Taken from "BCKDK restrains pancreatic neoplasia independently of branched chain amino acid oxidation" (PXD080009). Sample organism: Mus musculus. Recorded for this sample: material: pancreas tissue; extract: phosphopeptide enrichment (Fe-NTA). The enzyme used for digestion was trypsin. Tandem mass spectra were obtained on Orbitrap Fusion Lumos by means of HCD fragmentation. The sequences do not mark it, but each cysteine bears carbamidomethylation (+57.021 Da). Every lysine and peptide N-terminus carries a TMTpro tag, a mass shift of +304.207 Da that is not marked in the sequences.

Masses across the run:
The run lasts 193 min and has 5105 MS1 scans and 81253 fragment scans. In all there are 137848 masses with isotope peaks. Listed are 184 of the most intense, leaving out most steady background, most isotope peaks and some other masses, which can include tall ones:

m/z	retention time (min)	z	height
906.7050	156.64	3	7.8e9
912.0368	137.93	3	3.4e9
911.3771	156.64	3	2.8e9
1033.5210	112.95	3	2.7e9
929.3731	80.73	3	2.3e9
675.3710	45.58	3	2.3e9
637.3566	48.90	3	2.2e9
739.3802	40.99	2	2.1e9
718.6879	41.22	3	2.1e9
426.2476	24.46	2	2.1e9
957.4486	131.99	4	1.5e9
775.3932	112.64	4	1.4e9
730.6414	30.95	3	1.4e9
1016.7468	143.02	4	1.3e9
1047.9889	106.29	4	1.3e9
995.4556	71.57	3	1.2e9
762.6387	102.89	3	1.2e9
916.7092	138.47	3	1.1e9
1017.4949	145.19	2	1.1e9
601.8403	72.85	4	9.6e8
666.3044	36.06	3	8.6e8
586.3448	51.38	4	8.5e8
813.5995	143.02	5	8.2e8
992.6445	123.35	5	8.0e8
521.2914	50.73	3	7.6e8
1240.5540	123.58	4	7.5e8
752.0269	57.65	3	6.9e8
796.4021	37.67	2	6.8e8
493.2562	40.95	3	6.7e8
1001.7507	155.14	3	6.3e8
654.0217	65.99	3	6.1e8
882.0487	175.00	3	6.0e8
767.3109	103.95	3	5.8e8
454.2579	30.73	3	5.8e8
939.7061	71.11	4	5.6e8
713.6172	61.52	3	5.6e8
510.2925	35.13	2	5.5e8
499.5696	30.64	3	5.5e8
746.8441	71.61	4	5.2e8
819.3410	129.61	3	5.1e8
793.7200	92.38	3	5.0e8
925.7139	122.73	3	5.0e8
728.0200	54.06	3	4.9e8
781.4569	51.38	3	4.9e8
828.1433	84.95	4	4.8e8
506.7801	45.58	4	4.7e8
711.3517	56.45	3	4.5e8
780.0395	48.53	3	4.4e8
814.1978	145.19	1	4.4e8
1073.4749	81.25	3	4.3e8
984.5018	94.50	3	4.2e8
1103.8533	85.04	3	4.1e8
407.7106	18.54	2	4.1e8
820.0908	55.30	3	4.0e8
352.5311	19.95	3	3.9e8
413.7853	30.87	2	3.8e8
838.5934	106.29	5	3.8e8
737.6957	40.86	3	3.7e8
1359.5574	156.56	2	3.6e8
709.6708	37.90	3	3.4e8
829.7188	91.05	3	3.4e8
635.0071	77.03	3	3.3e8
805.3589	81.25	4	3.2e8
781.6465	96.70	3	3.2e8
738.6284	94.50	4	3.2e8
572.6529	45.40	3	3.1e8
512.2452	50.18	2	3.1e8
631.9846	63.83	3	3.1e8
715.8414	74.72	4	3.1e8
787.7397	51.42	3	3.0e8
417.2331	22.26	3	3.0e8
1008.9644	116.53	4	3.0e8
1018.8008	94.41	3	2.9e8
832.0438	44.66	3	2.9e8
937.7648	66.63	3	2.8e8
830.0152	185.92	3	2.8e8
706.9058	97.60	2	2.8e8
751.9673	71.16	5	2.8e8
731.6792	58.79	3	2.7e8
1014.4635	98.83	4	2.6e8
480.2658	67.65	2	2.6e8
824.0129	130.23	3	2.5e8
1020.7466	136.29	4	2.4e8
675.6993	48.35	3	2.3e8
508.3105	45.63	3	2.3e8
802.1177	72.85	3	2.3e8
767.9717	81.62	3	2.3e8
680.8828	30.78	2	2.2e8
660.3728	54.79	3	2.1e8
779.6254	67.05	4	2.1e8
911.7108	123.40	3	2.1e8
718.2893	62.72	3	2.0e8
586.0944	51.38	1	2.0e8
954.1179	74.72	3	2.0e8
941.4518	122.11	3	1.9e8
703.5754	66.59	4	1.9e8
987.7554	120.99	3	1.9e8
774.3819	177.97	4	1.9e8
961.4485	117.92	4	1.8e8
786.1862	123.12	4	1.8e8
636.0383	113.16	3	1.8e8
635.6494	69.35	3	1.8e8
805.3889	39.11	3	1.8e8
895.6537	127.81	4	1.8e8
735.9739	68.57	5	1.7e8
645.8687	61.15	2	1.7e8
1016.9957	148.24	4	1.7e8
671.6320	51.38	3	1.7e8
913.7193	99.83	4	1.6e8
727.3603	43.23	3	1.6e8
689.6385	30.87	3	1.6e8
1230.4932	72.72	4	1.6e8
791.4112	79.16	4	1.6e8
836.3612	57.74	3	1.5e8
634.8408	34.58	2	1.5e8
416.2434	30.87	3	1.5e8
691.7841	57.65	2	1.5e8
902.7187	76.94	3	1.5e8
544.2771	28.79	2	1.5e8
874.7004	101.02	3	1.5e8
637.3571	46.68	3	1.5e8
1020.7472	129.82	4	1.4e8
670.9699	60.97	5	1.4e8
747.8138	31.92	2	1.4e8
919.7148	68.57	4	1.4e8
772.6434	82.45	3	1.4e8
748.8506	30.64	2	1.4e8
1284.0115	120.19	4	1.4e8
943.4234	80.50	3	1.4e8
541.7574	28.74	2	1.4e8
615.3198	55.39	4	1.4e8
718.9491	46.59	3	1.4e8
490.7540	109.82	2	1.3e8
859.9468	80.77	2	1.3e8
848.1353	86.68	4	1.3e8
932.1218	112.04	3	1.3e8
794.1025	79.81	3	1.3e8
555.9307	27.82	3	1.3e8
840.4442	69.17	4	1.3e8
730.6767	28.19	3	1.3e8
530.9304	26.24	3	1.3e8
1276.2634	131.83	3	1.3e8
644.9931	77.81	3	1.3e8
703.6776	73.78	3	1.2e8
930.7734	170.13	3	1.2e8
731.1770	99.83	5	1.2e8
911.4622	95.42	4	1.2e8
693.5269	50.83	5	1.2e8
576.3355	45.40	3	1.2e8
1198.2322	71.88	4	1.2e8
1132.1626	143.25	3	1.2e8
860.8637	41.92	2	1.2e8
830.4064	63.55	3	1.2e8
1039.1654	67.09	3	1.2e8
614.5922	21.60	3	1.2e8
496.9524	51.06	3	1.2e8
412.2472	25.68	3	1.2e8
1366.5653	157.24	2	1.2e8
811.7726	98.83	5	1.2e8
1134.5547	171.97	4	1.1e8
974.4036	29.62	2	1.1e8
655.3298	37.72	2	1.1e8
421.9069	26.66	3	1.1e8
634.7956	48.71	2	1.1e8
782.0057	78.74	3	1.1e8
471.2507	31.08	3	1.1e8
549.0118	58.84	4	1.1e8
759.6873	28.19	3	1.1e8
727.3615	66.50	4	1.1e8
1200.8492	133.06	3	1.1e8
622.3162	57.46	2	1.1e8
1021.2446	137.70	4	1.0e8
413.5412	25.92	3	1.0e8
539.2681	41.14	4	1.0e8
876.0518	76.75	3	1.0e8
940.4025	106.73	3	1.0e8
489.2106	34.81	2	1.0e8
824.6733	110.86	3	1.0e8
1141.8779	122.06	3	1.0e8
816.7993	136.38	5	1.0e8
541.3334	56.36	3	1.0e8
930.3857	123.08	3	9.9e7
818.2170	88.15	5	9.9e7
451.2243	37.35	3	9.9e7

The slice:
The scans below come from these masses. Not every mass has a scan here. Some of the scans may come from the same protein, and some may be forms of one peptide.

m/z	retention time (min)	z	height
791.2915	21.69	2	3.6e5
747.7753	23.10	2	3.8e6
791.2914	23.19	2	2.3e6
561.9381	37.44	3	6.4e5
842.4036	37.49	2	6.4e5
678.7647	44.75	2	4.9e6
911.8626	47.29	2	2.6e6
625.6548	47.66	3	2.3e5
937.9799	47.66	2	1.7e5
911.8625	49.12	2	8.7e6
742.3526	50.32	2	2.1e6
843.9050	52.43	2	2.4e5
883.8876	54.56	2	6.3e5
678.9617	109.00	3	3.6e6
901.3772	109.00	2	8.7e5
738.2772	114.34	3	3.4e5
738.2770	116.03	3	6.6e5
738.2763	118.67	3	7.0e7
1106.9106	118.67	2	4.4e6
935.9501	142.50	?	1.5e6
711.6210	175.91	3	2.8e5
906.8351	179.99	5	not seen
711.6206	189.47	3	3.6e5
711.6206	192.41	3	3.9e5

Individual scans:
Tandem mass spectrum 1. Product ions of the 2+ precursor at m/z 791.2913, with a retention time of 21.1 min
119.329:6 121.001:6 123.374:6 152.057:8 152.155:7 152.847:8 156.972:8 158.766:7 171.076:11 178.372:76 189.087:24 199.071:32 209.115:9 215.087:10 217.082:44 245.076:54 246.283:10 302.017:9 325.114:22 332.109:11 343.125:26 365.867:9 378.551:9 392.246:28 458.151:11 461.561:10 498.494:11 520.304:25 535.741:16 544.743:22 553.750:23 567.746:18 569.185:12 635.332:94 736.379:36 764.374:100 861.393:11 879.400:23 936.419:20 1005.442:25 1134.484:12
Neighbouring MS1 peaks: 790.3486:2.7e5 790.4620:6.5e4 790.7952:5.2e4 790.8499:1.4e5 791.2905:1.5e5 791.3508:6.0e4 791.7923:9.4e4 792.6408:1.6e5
Shortlist:
1. SQDEDGS[+79.9663]ESED	95%
Marked peaks: [(189.087, "internal-ES-CO"), (199.071, "internal-ES-H2O"), (217.082, "internal-ES"), (245.076, "y2-H2O"), (332.109, "y3-H2O"), (392.246, "b1"), (520.304, "b2"), (635.332, "b3"), (736.379, "a4"), (764.374, "b4"), (861.393, "b5-H2O"), (879.400, "b5"), (936.419, "b6"), (1005.442, "b7-H3PO4"), (1134.484, "b8-H3PO4")]

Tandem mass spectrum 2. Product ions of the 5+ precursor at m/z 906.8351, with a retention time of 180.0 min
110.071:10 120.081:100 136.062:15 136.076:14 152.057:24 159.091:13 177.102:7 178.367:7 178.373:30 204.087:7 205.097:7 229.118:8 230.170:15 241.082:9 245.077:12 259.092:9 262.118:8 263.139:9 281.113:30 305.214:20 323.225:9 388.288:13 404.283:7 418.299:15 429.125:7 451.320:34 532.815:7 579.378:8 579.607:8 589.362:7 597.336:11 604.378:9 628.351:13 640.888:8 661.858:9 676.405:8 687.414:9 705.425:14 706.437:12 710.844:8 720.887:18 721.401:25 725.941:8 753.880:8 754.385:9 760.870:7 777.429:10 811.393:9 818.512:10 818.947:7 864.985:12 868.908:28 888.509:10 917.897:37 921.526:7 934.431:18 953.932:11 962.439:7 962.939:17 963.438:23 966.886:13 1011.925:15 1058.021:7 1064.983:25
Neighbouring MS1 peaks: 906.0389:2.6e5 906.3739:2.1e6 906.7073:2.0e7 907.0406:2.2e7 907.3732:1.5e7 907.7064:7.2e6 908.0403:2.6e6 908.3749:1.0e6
Shortlist: no peptide assigned

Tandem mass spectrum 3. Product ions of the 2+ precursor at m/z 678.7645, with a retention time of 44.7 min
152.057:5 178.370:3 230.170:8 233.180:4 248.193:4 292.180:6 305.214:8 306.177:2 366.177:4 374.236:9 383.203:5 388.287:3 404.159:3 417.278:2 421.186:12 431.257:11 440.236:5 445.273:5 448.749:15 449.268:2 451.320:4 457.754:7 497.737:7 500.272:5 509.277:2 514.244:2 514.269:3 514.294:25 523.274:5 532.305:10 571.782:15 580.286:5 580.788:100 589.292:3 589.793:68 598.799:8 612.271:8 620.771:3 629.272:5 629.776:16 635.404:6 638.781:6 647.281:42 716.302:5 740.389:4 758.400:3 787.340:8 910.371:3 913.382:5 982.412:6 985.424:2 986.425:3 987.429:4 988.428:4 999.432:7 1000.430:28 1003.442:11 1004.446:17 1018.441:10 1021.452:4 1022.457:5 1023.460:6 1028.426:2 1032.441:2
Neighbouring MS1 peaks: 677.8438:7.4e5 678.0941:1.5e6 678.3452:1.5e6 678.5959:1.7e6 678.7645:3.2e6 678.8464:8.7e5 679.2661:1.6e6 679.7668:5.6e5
Shortlist:
1. S[+79.9663]AS[+79.9663]PERMD	99%
Marked peaks: [(305.214, "intact tag"), (404.159, "y3-NH3"), (421.186, "y3"), (445.273, "b2-H3PO4"), (497.737, "b6-H3PO4(2+)"), (612.271, "b3-H3PO4"), (629.272, "y5-H2O"), (629.776, "p-H3PO4(2+)"), (647.281, "y5"), (716.302, "y6-H3PO4"), (787.340, "y7-H3PO4")]

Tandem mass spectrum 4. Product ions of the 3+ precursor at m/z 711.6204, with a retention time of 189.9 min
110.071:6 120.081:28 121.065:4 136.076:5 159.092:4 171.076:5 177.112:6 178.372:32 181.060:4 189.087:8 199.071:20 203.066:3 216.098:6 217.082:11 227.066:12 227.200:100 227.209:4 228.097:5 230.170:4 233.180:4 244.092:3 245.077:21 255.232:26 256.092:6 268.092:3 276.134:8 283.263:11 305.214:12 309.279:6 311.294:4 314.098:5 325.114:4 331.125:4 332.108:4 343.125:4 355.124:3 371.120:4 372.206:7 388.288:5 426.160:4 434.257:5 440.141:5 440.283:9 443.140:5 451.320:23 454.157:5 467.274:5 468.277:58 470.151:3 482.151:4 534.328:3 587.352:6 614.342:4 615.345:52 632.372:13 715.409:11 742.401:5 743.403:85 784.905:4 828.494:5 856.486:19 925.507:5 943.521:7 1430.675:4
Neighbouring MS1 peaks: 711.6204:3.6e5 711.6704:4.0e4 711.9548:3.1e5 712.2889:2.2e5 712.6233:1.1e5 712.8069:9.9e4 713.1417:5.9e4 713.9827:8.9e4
Shortlist:
1. YFQISQDEDGSES[+79.9663]ED	70%
2. YFQISQDEDGS[+79.9663]ESED	30%
The doubt is over which residue is modified.
Marked peaks (best match): [(120.081, "immonium F"), (136.076, "immonium Y"), (189.087, "internal-SE-CO"), (199.071, "internal-SE-H2O"), (216.098, "internal-SQ"), (217.082, "internal-SE"), (244.092, "internal-QD"), (245.077, "y2-H2O"), (276.134, "internal-FQ"), (305.214, "intact tag"), (331.125, "internal-SQD"), (332.108, "y3-H3PO4"), (440.283, "a1"), (468.277, "b1"), (587.352, "a2"), (615.345, "b2"), (715.409, "a3"), (743.403, "b3"), (828.494, "a4"), (856.486, "b4"), (925.507, "b5-H2O"), (943.521, "b5"), (1430.675, "b9")]

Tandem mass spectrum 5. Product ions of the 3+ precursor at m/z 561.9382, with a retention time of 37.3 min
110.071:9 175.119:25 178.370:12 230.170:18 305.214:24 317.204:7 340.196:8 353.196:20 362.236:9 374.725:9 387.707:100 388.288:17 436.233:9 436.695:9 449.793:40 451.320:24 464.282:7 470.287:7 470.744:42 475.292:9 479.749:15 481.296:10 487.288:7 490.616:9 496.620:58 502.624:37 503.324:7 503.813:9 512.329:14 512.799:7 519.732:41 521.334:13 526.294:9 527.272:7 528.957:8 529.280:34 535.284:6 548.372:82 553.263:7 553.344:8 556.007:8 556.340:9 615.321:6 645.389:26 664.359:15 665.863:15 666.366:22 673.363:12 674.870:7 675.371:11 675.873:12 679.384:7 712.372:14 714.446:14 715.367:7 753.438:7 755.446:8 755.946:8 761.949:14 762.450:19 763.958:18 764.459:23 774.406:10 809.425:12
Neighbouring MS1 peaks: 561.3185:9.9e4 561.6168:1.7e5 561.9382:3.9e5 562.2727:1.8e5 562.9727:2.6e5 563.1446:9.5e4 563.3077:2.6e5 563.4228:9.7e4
Shortlist:
1. ERDS[+79.9663]PS[+79.9663]PK	99%
Marked peaks: [(305.214, "intact tag"), (353.196, "b3(2+)"), (387.707, "b4-H3PO4(2+)"), (436.233, "b5-H3PO4(2+)"), (436.695, "b4(2+)"), (451.320, "y1"), (519.732, "b6-H3PO4(2+)"), (529.280, "p-H3PO4(3+)"), (548.372, "y2"), (714.446, "y4-H3PO4"), (715.367, "y3"), (774.406, "b4-H3PO4")]

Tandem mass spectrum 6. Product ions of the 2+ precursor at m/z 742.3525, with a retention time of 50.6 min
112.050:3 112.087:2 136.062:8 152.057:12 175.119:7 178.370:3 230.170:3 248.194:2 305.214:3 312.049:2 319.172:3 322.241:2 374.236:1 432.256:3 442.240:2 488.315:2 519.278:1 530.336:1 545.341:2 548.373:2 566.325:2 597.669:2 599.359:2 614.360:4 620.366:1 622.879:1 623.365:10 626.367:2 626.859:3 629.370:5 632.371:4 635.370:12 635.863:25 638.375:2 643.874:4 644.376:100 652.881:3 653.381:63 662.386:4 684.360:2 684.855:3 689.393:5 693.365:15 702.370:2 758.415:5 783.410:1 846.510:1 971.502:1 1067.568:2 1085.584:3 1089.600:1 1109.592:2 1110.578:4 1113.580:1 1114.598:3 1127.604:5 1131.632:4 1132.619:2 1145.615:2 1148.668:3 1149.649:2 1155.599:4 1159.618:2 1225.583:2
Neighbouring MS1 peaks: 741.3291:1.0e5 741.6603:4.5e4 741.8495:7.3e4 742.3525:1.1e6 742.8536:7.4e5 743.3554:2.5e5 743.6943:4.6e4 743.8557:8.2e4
Shortlist:
1. S[+79.9663]RS[+79.9663]GSIIGSR	85%
Marked peaks: [(112.087, "immonium R-NH3"), (175.119, "y1"), (305.214, "intact tag"), (319.172, "y3"), (432.256, "y4"), (530.336, "b2-H3PO4"), (545.341, "y5"), (614.360, "y6-H2O"), (632.371, "y6"), (689.393, "y7"), (693.365, "p-H3PO4(2+)"), (758.415, "y8-H3PO4")]

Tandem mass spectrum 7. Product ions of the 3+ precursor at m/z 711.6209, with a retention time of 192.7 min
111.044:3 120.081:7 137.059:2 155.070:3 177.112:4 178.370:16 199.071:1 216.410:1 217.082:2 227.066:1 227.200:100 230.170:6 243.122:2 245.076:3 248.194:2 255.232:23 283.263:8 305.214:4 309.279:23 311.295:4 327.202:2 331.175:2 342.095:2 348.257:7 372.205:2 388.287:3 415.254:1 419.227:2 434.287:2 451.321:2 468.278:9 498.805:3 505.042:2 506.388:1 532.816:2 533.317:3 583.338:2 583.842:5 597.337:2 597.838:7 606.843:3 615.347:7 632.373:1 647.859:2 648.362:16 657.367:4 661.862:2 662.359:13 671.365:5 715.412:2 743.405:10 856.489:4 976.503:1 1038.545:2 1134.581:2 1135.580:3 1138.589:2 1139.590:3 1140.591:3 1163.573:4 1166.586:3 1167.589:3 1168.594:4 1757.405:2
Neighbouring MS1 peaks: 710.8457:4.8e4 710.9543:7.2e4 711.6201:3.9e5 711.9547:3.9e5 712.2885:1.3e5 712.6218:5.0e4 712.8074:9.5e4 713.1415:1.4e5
Shortlist:
1. YFQIS[+79.9663]QDEDGSESED	65%
2. YFQISQDEDGSES[+79.9663]ED	15%
3. YFQISQDEDGS[+79.9663]ESED	15%
The doubt is over which residue is modified.
Marked peaks (best match): [(120.081, "immonium F"), (245.076, "y2-H2O"), (305.214, "intact tag"), (468.278, "b1"), (597.337, "b2-H2O"), (615.347, "b2"), (715.412, "a3"), (743.405, "b3"), (856.489, "b4"), (1168.594, "b7-H3PO4")]

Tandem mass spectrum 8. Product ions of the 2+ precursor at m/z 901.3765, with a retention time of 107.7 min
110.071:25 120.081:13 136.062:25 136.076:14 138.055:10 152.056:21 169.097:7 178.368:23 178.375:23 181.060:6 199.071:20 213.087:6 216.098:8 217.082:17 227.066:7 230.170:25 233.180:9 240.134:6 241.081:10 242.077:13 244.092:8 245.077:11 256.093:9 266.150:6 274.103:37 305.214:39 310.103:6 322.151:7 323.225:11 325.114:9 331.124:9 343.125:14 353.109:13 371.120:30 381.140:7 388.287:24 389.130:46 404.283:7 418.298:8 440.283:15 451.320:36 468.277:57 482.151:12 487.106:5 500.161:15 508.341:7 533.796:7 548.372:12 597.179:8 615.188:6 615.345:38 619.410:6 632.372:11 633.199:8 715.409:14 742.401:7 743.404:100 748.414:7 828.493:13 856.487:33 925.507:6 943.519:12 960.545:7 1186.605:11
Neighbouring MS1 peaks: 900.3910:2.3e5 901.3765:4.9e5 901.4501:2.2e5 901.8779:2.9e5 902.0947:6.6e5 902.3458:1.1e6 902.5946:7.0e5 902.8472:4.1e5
Shortlist:
1. YFQISQDEDGS[+79.9663]E	99%
Marked peaks: [(120.081, "immonium F"), (136.076, "immonium Y"), (216.098, "internal-SQ"), (217.082, "y2-H3PO4"), (227.066, "internal-DE-H2O"), (244.092, "internal-QD"), (245.077, "internal-DE"), (274.103, "y3-H3PO4"), (305.214, "intact tag"), (331.124, "internal-SQD"), (389.130, "y4-H3PO4"), (440.283, "a1"), (468.277, "b1"), (487.106, "y4"), (615.345, "b2"), (633.199, "y6-H3PO4"), (715.409, "a3"), (743.404, "b3"), (828.493, "a4"), (856.487, "b4"), (925.507, "b5-H2O"), (943.519, "b5"), (1186.605, "b7")]

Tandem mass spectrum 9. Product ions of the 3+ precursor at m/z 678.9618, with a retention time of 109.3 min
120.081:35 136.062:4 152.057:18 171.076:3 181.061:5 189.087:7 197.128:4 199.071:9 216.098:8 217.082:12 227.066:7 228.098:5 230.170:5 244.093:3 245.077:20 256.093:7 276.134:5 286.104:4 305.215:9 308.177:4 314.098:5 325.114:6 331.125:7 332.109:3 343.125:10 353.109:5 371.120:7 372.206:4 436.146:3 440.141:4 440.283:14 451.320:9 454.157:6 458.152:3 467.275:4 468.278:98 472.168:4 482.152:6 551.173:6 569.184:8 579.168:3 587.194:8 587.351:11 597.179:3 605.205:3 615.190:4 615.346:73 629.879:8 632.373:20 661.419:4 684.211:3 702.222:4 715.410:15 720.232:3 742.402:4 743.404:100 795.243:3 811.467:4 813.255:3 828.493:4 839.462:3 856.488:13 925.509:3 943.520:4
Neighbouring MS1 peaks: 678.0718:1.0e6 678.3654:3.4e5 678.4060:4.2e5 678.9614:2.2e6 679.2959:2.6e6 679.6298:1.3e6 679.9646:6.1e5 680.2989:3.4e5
Shortlist:
1. YFQISQDEDGSESE[-18.0106]D	30%
2. YFQISQDEDGSES[-18.0106]ED	25%
3. YFQISQDEDGSESED[-18.0106]	25%
4. YFQISQDEDGS[-18.0106]ESED	5%
The doubt is over which residue is modified.
Marked peaks (best match): [(120.081, "immonium F"), (171.076, "internal-SE[-18.0106]-CO"), (181.061, "internal-SE[-18.0106]-H2O"), (189.087, "internal-SE-CO"), (199.071, "internal-SE[-18.0106]"), (216.098, "internal-SQ"), (217.082, "internal-SE"), (227.066, "y2-H2O"), (244.093, "internal-QD"), (245.077, "y2"), (276.134, "internal-FQ"), (305.215, "intact tag"), (314.098, "y3-H2O"), (331.125, "internal-SQD"), (332.109, "y3"), (440.283, "a1"), (468.278, "b1"), (587.194, "y6-H2O"), (587.351, "a2"), (605.205, "y6"), (615.346, "b2"), (702.222, "y7-H2O"), (715.410, "a3"), (720.232, "y7"), (743.404, "b3"), (828.493, "a4"), (839.462, "b4-NH3"), (856.488, "b4"), (925.509, "b5-H2O"), (943.520, "b5")]

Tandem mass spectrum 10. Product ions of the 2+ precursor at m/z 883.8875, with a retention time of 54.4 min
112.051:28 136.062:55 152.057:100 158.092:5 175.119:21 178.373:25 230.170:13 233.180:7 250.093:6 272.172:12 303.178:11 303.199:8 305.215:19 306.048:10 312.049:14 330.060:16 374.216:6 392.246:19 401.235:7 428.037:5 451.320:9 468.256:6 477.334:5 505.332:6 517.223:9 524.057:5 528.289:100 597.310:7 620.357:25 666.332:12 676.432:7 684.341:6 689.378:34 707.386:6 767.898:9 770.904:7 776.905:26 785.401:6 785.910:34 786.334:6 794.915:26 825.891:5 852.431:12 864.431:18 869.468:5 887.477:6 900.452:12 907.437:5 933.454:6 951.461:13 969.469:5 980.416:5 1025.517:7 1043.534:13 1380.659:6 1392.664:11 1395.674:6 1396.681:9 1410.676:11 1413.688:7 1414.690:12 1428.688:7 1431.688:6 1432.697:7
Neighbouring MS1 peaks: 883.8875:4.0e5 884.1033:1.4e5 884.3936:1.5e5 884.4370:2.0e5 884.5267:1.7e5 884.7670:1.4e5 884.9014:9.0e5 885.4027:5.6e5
Shortlist:
1. SLDS[+79.9663]PTSS[+79.9663]PGAGAR	90%
Marked peaks: [(158.092, "y1-NH3"), (175.119, "y1"), (303.178, "y3"), (305.215, "intact tag"), (374.216, "y4"), (392.246, "b1"), (477.334, "a2"), (505.332, "b2"), (528.289, "y6"), (597.310, "y7-H3PO4"), (620.357, "b3"), (684.341, "y8-H3PO4"), (689.378, "b4-H3PO4"), (887.477, "b6-H3PO4"), (980.416, "y10")]

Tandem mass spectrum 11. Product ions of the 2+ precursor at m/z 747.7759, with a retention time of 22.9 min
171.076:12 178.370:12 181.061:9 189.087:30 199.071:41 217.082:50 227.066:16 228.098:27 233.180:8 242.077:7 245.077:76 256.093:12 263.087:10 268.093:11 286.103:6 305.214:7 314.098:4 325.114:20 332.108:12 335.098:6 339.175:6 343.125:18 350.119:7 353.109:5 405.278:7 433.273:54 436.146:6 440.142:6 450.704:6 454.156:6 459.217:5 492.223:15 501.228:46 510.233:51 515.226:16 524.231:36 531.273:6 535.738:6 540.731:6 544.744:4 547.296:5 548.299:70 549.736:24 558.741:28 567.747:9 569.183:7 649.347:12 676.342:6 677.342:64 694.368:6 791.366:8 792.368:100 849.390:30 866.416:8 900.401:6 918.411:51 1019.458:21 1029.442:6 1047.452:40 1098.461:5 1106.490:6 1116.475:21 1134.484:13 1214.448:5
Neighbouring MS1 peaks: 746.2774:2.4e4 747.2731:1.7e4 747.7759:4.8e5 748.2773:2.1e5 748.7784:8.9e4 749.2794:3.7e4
Against scan 1, this peptide measures about 87.03 Da lighter. Shifted by that mass: scan 1's b2 to 433.273 (b1 here), b3 to 548.299 (b2 here), b4 to 677.342 (b3 here), b5 to 792.368 (b4 here), b6 to 849.390 (b5 here).
Shortlist:
1. QDEDGS[+79.9663]ESED	99%
Marked peaks: [(189.087, "internal-ES-CO"), (199.071, "internal-ES-H2O"), (217.082, "internal-ES"), (245.077, "y2-H2O"), (263.087, "y2"), (305.214, "intact tag"), (332.108, "y3-H2O"), (350.119, "y3"), (405.278, "a1"), (433.273, "b1"), (531.273, "b2-NH3"), (548.299, "b2"), (649.347, "a3"), (677.342, "b3"), (792.368, "b4"), (849.390, "b5"), (918.411, "b6-H3PO4"), (1047.452, "b7-H3PO4"), (1134.484, "b8-H3PO4"), (1214.448, "b8-H2O")]

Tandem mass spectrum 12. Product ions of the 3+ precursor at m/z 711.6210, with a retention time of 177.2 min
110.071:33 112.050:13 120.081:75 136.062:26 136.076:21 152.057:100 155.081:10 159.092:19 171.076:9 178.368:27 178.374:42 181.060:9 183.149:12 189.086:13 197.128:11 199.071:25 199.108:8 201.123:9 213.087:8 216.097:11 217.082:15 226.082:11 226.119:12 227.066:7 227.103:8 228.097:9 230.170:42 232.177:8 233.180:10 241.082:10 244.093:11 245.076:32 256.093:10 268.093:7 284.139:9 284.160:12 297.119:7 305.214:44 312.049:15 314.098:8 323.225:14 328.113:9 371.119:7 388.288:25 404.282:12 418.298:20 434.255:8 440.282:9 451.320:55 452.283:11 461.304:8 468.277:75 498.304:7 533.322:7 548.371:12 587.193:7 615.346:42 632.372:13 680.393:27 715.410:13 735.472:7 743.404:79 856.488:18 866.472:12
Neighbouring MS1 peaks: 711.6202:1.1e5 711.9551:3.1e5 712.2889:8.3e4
Shortlist:
1. YFQIS[+79.9663]QDEDGSESED	45%
2. YFQISQDEDGSES[+79.9663]ED	20%
3. YFQISQDEDGS[+79.9663]ESED	20%
The doubt is over which residue is modified.
Marked peaks (best match): [(120.081, "immonium F"), (136.076, "immonium Y"), (245.076, "y2-H2O"), (305.214, "intact tag"), (440.282, "a1"), (468.277, "b1"), (615.346, "b2"), (715.410, "a3"), (743.404, "b3"), (856.488, "b4")]

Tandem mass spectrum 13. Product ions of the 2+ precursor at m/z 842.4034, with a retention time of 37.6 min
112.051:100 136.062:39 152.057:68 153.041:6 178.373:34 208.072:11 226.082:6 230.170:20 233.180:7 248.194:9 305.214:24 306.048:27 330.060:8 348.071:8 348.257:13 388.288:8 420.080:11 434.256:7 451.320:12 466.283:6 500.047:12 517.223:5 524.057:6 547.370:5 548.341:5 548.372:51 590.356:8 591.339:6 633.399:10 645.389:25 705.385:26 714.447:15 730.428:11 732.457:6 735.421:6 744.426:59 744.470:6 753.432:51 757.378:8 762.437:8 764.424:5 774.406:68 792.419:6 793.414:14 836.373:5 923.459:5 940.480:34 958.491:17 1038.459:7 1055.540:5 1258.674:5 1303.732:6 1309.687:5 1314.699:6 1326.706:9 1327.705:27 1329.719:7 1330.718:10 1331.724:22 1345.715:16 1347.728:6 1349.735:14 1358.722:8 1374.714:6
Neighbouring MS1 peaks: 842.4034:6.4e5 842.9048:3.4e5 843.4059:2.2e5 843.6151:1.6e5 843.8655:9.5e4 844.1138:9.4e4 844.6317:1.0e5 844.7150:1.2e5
Shortlist:
1. ERDS[+79.9663]PS[+79.9663]PK	99%
Marked peaks: [(305.214, "intact tag"), (434.256, "b1"), (451.320, "y1"), (548.372, "y2"), (590.356, "b2"), (705.385, "b3"), (714.447, "y4-H3PO4"), (774.406, "b4-H3PO4"), (793.414, "p-H3PO4(2+)"), (1038.459, "b6-H3PO4")]

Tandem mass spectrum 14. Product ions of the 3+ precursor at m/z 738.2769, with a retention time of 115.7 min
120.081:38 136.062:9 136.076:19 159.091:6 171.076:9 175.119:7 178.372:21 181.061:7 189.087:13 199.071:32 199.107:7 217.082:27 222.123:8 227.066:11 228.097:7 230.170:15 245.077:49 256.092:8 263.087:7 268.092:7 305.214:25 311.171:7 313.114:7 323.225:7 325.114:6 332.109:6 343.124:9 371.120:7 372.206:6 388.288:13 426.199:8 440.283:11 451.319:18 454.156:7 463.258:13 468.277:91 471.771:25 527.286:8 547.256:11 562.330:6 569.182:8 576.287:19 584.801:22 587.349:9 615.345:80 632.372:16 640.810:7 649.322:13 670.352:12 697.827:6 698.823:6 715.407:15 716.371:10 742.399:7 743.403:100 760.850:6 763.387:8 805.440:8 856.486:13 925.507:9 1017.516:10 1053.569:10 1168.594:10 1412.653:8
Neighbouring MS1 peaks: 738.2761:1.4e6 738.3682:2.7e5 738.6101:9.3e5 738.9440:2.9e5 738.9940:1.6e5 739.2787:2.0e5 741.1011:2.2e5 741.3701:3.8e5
Relative to scan 8, this peptide measures about 411.07 Da heavier. The peaks in common include that scan's b1, b2, b3 and b4.
Shortlist:
1. YFQIS[+79.9663]QDEDGSES[+79.9663]ED	55%
2. YFQIS[+79.9663]QDEDGS[+79.9663]ESED	40%
The doubt is over which residue is modified.
Marked peaks (best match): [(120.081, "immonium F"), (136.076, "immonium Y"), (189.087, "internal-SE-CO"), (199.071, "internal-SE-H2O"), (217.082, "internal-SE"), (245.077, "y2-H2O"), (263.087, "y2"), (305.214, "intact tag"), (332.109, "y3-H3PO4"), (440.283, "a1"), (468.277, "b1"), (587.349, "a2"), (615.345, "b2"), (715.407, "a3"), (743.403, "b3"), (856.486, "b4"), (925.507, "b5-H3PO4"), (1053.569, "b6-H3PO4"), (1168.594, "b7-H3PO4"), (1412.653, "b9-H3PO4")]

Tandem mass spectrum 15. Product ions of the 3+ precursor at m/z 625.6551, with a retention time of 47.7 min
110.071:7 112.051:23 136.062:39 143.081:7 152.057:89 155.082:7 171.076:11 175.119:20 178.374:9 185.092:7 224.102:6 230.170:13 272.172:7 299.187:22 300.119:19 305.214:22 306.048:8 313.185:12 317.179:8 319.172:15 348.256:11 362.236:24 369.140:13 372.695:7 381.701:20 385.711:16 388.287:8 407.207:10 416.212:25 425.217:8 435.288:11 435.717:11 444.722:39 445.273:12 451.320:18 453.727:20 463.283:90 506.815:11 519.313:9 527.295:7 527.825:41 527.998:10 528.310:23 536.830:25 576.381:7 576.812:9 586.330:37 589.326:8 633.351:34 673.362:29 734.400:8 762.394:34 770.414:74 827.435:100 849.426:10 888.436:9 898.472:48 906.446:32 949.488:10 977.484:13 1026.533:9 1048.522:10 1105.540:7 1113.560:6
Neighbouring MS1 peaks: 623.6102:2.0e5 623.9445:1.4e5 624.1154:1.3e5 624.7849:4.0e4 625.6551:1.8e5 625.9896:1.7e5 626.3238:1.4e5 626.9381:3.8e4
Shortlist:
1. AEAEGPGAGTARACPR	85%
2. AEAGEPGAGTARACPR	5%
These differ by one swap of neighbours.
Marked peaks (best match): [(175.119, "y1"), (272.172, "y2"), (305.214, "intact tag"), (348.256, "a1"), (407.207, "y7-H2O(2+)"), (416.212, "y7(2+)"), (435.717, "y8-H2O(2+)"), (444.722, "y8(2+)"), (734.400, "a5"), (762.394, "b5"), (888.436, "y8"), (898.472, "b7-H2O"), (1026.533, "b9-H2O"), (1113.560, "y11")]

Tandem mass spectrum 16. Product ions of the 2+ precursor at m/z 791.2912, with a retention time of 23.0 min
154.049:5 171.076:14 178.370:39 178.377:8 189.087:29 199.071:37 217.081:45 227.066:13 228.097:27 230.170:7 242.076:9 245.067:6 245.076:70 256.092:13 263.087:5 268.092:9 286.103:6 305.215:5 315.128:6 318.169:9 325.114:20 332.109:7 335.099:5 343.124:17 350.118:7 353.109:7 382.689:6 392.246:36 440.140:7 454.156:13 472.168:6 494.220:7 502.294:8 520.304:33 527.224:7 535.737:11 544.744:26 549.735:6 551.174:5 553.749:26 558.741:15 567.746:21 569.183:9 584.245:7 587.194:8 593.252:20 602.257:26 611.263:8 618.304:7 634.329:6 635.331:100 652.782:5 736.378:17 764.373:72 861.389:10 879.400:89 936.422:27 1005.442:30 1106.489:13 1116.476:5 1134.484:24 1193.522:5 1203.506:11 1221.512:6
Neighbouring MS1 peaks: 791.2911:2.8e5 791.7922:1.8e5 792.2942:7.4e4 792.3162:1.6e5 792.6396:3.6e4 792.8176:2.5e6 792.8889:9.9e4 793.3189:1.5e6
Same precursor as scan 1, but 2 min later. Shared peaks include scan 1's b1, b2, b3, b4, b5 and b6.
Shortlist:
1. SQDEDGS[+79.9663]ESED	99%
Marked peaks: [(189.087, "internal-ES-CO"), (199.071, "internal-ES-H2O"), (217.081, "internal-ES"), (245.076, "y2-H2O"), (263.087, "y2"), (305.215, "intact tag"), (332.109, "y3-H2O"), (350.118, "y3"), (392.246, "b1"), (502.294, "b2-H2O"), (520.304, "b2"), (618.304, "b3-NH3"), (635.331, "b3"), (736.378, "a4"), (764.373, "b4"), (861.389, "b5-H2O"), (879.400, "b5"), (936.422, "b6"), (1005.442, "b7-H3PO4"), (1134.484, "b8-H3PO4"), (1221.512, "b9-H3PO4")]

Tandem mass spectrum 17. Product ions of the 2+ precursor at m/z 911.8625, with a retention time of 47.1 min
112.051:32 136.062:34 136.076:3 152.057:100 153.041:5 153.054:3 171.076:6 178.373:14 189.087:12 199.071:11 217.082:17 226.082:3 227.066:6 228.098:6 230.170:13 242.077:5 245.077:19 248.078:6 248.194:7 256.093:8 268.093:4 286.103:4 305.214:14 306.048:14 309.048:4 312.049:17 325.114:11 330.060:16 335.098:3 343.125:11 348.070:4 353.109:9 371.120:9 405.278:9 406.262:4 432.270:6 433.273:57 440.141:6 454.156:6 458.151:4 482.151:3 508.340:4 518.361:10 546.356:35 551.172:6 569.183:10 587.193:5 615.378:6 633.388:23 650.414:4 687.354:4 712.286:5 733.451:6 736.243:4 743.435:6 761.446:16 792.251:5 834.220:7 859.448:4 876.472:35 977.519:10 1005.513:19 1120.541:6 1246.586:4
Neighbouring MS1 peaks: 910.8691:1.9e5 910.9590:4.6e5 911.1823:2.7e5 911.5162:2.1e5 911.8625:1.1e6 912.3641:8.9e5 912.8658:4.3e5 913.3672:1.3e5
Compared with scan 1, this peptide measures about 241.14 Da heavier. Moved by the same mass: that scan's b1 to 633.388 (b3 here), b2 to 761.446 (b4 here), b3 to 876.472 (b5 here), b4 to 1005.513 (b6 here), b5 to 1120.541 (b7 here).
Shortlist:
1. QISQDEDGS[+79.9663]ESED	55%
2. QISQDEDGSES[+79.9663]ED	45%
The doubt is over which residue is modified.
Marked peaks (best match): [(245.077, "y2-H2O"), (305.214, "intact tag"), (405.278, "a1"), (433.273, "b1"), (518.361, "a2"), (546.356, "b2"), (615.378, "b3-H2O"), (633.388, "b3"), (733.451, "a4"), (743.435, "b4-H2O"), (761.446, "b4"), (859.448, "b5-NH3"), (876.472, "b5"), (977.519, "a6"), (1005.513, "b6"), (1120.541, "b7"), (1246.586, "b9-H3PO4")]

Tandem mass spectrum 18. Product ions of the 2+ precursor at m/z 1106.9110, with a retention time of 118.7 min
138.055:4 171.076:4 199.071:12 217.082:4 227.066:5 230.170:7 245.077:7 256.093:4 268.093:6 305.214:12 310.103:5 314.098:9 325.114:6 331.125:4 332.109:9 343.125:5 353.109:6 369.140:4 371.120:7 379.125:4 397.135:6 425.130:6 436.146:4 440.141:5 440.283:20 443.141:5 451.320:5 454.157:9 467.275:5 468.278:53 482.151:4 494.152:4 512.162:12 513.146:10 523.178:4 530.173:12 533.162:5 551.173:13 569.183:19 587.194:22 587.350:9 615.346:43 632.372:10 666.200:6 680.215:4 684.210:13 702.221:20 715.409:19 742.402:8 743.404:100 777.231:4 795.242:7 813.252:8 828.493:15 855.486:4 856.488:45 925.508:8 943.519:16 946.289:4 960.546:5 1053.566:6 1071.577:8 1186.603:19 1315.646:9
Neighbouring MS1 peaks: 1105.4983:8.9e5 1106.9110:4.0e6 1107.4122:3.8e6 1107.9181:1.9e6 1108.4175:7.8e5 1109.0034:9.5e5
Relative to scan 8, the neutral mass is about 411.07 Da heavier. The peaks in common include scan 8's b1, b2, b3, b4, b5 and b7.
Shortlist:
1. YFQISQDEDGS[+79.9663]ES[+79.9663]ED	99%
Marked peaks: [(245.077, "y2-H2O"), (305.214, "intact tag"), (331.125, "internal-SQD"), (332.109, "y3-H3PO4"), (440.283, "a1"), (468.278, "b1"), (587.350, "a2"), (615.346, "b2"), (715.409, "a3"), (743.404, "b3"), (828.493, "a4"), (856.488, "b4"), (925.508, "b5-H2O"), (943.519, "b5"), (1053.566, "b6-H2O"), (1071.577, "b6"), (1186.603, "b7"), (1315.646, "b8")]

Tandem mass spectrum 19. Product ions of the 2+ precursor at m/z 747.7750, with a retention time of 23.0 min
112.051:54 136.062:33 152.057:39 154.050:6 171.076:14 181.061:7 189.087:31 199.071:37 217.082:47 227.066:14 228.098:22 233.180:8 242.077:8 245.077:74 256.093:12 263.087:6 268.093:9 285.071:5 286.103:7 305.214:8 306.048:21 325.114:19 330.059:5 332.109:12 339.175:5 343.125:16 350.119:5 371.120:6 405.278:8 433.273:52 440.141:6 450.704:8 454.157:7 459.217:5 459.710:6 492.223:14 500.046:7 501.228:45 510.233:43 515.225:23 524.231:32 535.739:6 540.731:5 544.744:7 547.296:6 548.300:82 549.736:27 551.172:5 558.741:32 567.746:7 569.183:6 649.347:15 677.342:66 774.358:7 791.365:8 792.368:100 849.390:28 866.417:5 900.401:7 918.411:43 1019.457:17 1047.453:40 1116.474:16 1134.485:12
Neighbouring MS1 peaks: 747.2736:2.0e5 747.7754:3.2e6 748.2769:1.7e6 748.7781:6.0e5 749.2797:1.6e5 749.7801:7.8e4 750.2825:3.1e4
The same precursor as scan 11 and at about the same time. The peaks in common include that scan's b1, b2, b3, b4, b5, y2 and y3.
Shortlist:
1. QDEDGS[+79.9663]ESED	99%
Marked peaks: [(189.087, "internal-ES-CO"), (199.071, "internal-ES-H2O"), (217.082, "internal-ES"), (245.077, "y2-H2O"), (263.087, "y2"), (305.214, "intact tag"), (332.109, "y3-H2O"), (350.119, "y3"), (405.278, "a1"), (433.273, "b1"), (548.300, "b2"), (649.347, "a3"), (677.342, "b3"), (774.358, "b4-H2O"), (792.368, "b4"), (849.390, "b5"), (918.411, "b6-H3PO4"), (1047.453, "b7-H3PO4"), (1134.485, "b8-H3PO4")]

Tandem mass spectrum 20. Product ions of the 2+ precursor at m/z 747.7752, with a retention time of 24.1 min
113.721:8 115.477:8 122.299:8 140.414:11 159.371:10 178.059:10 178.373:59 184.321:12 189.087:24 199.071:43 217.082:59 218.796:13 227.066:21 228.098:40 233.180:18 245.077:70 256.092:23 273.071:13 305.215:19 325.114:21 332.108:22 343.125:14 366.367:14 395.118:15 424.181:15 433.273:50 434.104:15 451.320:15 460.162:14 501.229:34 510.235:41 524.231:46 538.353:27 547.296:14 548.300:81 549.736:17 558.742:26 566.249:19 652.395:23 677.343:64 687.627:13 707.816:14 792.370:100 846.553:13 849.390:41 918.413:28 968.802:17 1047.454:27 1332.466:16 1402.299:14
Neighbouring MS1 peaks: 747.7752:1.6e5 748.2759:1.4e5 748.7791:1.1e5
The same precursor as scan 19. The peaks in common include that scan's b1, b2, b3, b4 and b5.
Shortlist:
1. QDEDGS[+79.9663]ESED	95%
Marked peaks: [(245.077, "y2-H2O"), (305.215, "intact tag"), (332.108, "y3-H2O"), (433.273, "b1"), (548.300, "b2"), (677.343, "b3"), (792.370, "b4"), (849.390, "b5"), (918.413, "b6-H3PO4"), (1047.454, "b7-H3PO4")]

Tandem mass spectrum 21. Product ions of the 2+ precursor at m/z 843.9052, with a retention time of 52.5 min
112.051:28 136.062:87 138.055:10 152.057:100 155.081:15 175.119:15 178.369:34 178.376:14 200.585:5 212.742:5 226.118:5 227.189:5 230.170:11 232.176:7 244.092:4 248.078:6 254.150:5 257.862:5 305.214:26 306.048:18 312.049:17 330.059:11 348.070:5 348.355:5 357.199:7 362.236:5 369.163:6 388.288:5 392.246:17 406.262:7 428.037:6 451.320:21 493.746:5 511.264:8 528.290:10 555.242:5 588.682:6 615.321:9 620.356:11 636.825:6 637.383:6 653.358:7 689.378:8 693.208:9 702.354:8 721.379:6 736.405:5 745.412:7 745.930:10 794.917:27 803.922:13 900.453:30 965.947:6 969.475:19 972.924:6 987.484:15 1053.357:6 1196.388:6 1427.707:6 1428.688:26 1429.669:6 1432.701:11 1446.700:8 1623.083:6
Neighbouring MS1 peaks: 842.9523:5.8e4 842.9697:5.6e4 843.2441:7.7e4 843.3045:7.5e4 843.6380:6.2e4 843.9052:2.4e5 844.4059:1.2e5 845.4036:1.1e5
Relative to scan 10, the neutral mass is about 79.96 Da lighter. The peaks in common include that scan's b1, b3, y1 and y6. Shifted by that mass: that scan's y10 to 900.453.
Shortlist:
1. SLDS[+79.9663]PTSSPGAGAR	99%
Marked peaks: [(175.119, "y1"), (305.214, "intact tag"), (392.246, "b1"), (511.264, "y6-NH3"), (528.290, "y6"), (615.321, "y7"), (620.356, "b3"), (689.378, "b4-H3PO4"), (702.354, "y8"), (794.917, "p-H3PO4(2+)"), (900.453, "y10"), (969.475, "y11-H3PO4")]

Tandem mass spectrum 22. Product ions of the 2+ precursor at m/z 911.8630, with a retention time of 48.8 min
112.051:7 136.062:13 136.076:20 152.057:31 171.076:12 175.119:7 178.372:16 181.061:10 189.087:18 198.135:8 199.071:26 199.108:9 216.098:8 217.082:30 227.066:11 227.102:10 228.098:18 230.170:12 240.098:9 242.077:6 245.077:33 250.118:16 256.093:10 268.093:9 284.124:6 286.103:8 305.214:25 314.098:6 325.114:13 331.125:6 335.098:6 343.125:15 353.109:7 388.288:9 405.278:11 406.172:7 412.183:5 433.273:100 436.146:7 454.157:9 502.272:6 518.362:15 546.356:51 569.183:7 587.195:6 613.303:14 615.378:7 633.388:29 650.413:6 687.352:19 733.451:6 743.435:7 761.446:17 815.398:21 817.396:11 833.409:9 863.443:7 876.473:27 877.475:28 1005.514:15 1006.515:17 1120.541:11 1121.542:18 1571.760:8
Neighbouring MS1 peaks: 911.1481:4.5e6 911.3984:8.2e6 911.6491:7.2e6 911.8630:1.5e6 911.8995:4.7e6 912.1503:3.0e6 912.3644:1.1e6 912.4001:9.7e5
Relative to scan 1, the neutral mass is about 241.14 Da heavier. Shifted by that mass: scan 1's b1 to 633.388 (b3 here), b2 to 761.446 (b4 here), b3 to 876.473 (b5 here), b4 to 1005.514 (b6 here), b5 to 1120.541 (b7 here).
Shortlist:
1. QISQDEDGS[+79.9663]ESED	55%
2. QISQDEDGSES[+79.9663]ED	40%
The doubt is over which residue is modified.
Marked peaks (best match): [(245.077, "y2-H2O"), (305.214, "intact tag"), (331.125, "internal-SQD"), (405.278, "a1"), (433.273, "b1"), (518.362, "a2"), (546.356, "b2"), (615.378, "b3-H2O"), (633.388, "b3"), (733.451, "a4"), (743.435, "b4-H2O"), (761.446, "b4"), (876.473, "b5"), (877.475, "b5 isotope"), (1005.514, "b6"), (1006.515, "b6 isotope"), (1120.541, "b7")]

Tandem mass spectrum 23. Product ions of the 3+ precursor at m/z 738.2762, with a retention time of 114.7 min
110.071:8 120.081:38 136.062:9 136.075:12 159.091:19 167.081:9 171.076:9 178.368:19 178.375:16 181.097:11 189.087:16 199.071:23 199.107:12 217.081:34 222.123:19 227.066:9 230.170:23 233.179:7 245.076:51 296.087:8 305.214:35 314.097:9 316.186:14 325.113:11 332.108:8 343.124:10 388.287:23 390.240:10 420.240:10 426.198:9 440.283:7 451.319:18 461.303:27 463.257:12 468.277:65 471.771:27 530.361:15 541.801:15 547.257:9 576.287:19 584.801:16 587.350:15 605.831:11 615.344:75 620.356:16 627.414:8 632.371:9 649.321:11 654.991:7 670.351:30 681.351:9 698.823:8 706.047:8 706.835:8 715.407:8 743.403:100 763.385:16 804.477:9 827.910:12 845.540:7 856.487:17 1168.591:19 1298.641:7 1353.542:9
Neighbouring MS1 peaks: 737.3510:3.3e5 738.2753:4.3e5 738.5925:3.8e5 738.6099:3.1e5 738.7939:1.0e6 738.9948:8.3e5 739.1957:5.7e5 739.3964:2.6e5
Same neutral mass as scan 18, in a different charge state, but 4 min earlier. A modification may sit on another residue here, which would move the fragments between the two sites. Shared peaks include scan 18's b1, b2, b3 and b4.
Shortlist:
1. YFQIS[+79.9663]QDEDGSES[+79.9663]ED	65%
2. YFQIS[+79.9663]QDEDGS[+79.9663]ESED	25%
The doubt is over which residue is modified.
Marked peaks (best match): [(120.081, "immonium F"), (136.075, "immonium Y"), (245.076, "y2-H2O"), (305.214, "intact tag"), (332.108, "y3-H3PO4"), (440.283, "a1"), (468.277, "b1"), (587.350, "a2"), (615.344, "b2"), (715.407, "a3"), (743.403, "b3"), (856.487, "b4"), (1168.591, "b7-H3PO4")]

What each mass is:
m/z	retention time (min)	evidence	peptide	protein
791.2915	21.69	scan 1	SQDEDGS[+79.9663]ESED	Rpl22l1
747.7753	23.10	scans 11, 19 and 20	QDEDGS[+79.9663]ESED	Rpl22l1
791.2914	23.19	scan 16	SQDEDGS[+79.9663]ESED	Rpl22l1
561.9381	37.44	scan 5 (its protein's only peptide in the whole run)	ERDS[+79.9663]PS[+79.9663]PK	Cwc25 (rests on one peptide)
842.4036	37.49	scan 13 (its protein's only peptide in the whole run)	ERDS[+79.9663]PS[+79.9663]PK	Cwc25 (rests on one peptide)
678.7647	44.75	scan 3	S[+79.9663]AS[+79.9663]PERMD	Srsf7
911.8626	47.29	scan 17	QISQDEDGS[+79.9663]ESED (site uncertain)	Rpl22l1
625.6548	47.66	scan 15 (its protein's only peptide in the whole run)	AEAEGPGAGTARACPR	Arhgap23 (rests on one peptide)
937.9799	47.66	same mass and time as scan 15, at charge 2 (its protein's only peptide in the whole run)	AEAEGPGAGTARACPR	Arhgap23 (rests on one peptide)
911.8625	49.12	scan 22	QISQDEDGS[+79.9663]ESED (site uncertain)	Rpl22l1
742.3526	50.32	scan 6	S[+79.9663]RS[+79.9663]GSIIGSR	Srsf7
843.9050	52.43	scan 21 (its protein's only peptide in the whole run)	SLDS[+79.9663]PTSSPGAGAR	Gmip (rests on one peptide)
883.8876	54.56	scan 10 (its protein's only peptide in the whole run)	SLDS[+79.9663]PTSS[+79.9663]PGAGAR	Gmip (rests on one peptide)
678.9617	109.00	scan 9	YFQISQDEDGSESE[-18.0106]D (site uncertain)	Rpl22l1
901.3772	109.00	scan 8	YFQISQDEDGS[+79.9663]E	Rpl22l1
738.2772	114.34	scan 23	YFQIS[+79.9663]QDEDGSES[+79.9663]ED (site uncertain)	Rpl22l1
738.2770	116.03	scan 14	YFQIS[+79.9663]QDEDGSES[+79.9663]ED (site uncertain)	Rpl22l1
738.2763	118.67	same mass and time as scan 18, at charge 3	YFQISQDEDGS[+79.9663]ES[+79.9663]ED	Rpl22l1
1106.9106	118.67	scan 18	YFQISQDEDGS[+79.9663]ES[+79.9663]ED	Rpl22l1
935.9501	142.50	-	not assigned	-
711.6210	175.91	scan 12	YFQIS[+79.9663]QDEDGSESED (site uncertain)	Rpl22l1
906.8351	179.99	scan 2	not assigned	-
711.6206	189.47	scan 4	YFQISQDEDGSES[+79.9663]ED (site uncertain)	Rpl22l1
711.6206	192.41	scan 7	YFQIS[+79.9663]QDEDGSESED (site uncertain)	Rpl22l1

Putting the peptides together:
- Scans 1, 4, 7, 8, 9, 11, 12, 14, 16, 17, 18, 19, 20, 22 and 23: 5 peptides of Ribosomal protein eL22-like 1 (Rpl22l1, Q9D7S7). These scans cover residues 108-122 of its 122 residues.
- Scans 3 and 6: 2 peptides of Serine/arginine-rich splicing factor 7 (Srsf7, Q8BL97). These scans cover residues 208-217 and 260-267 of its 267 residues.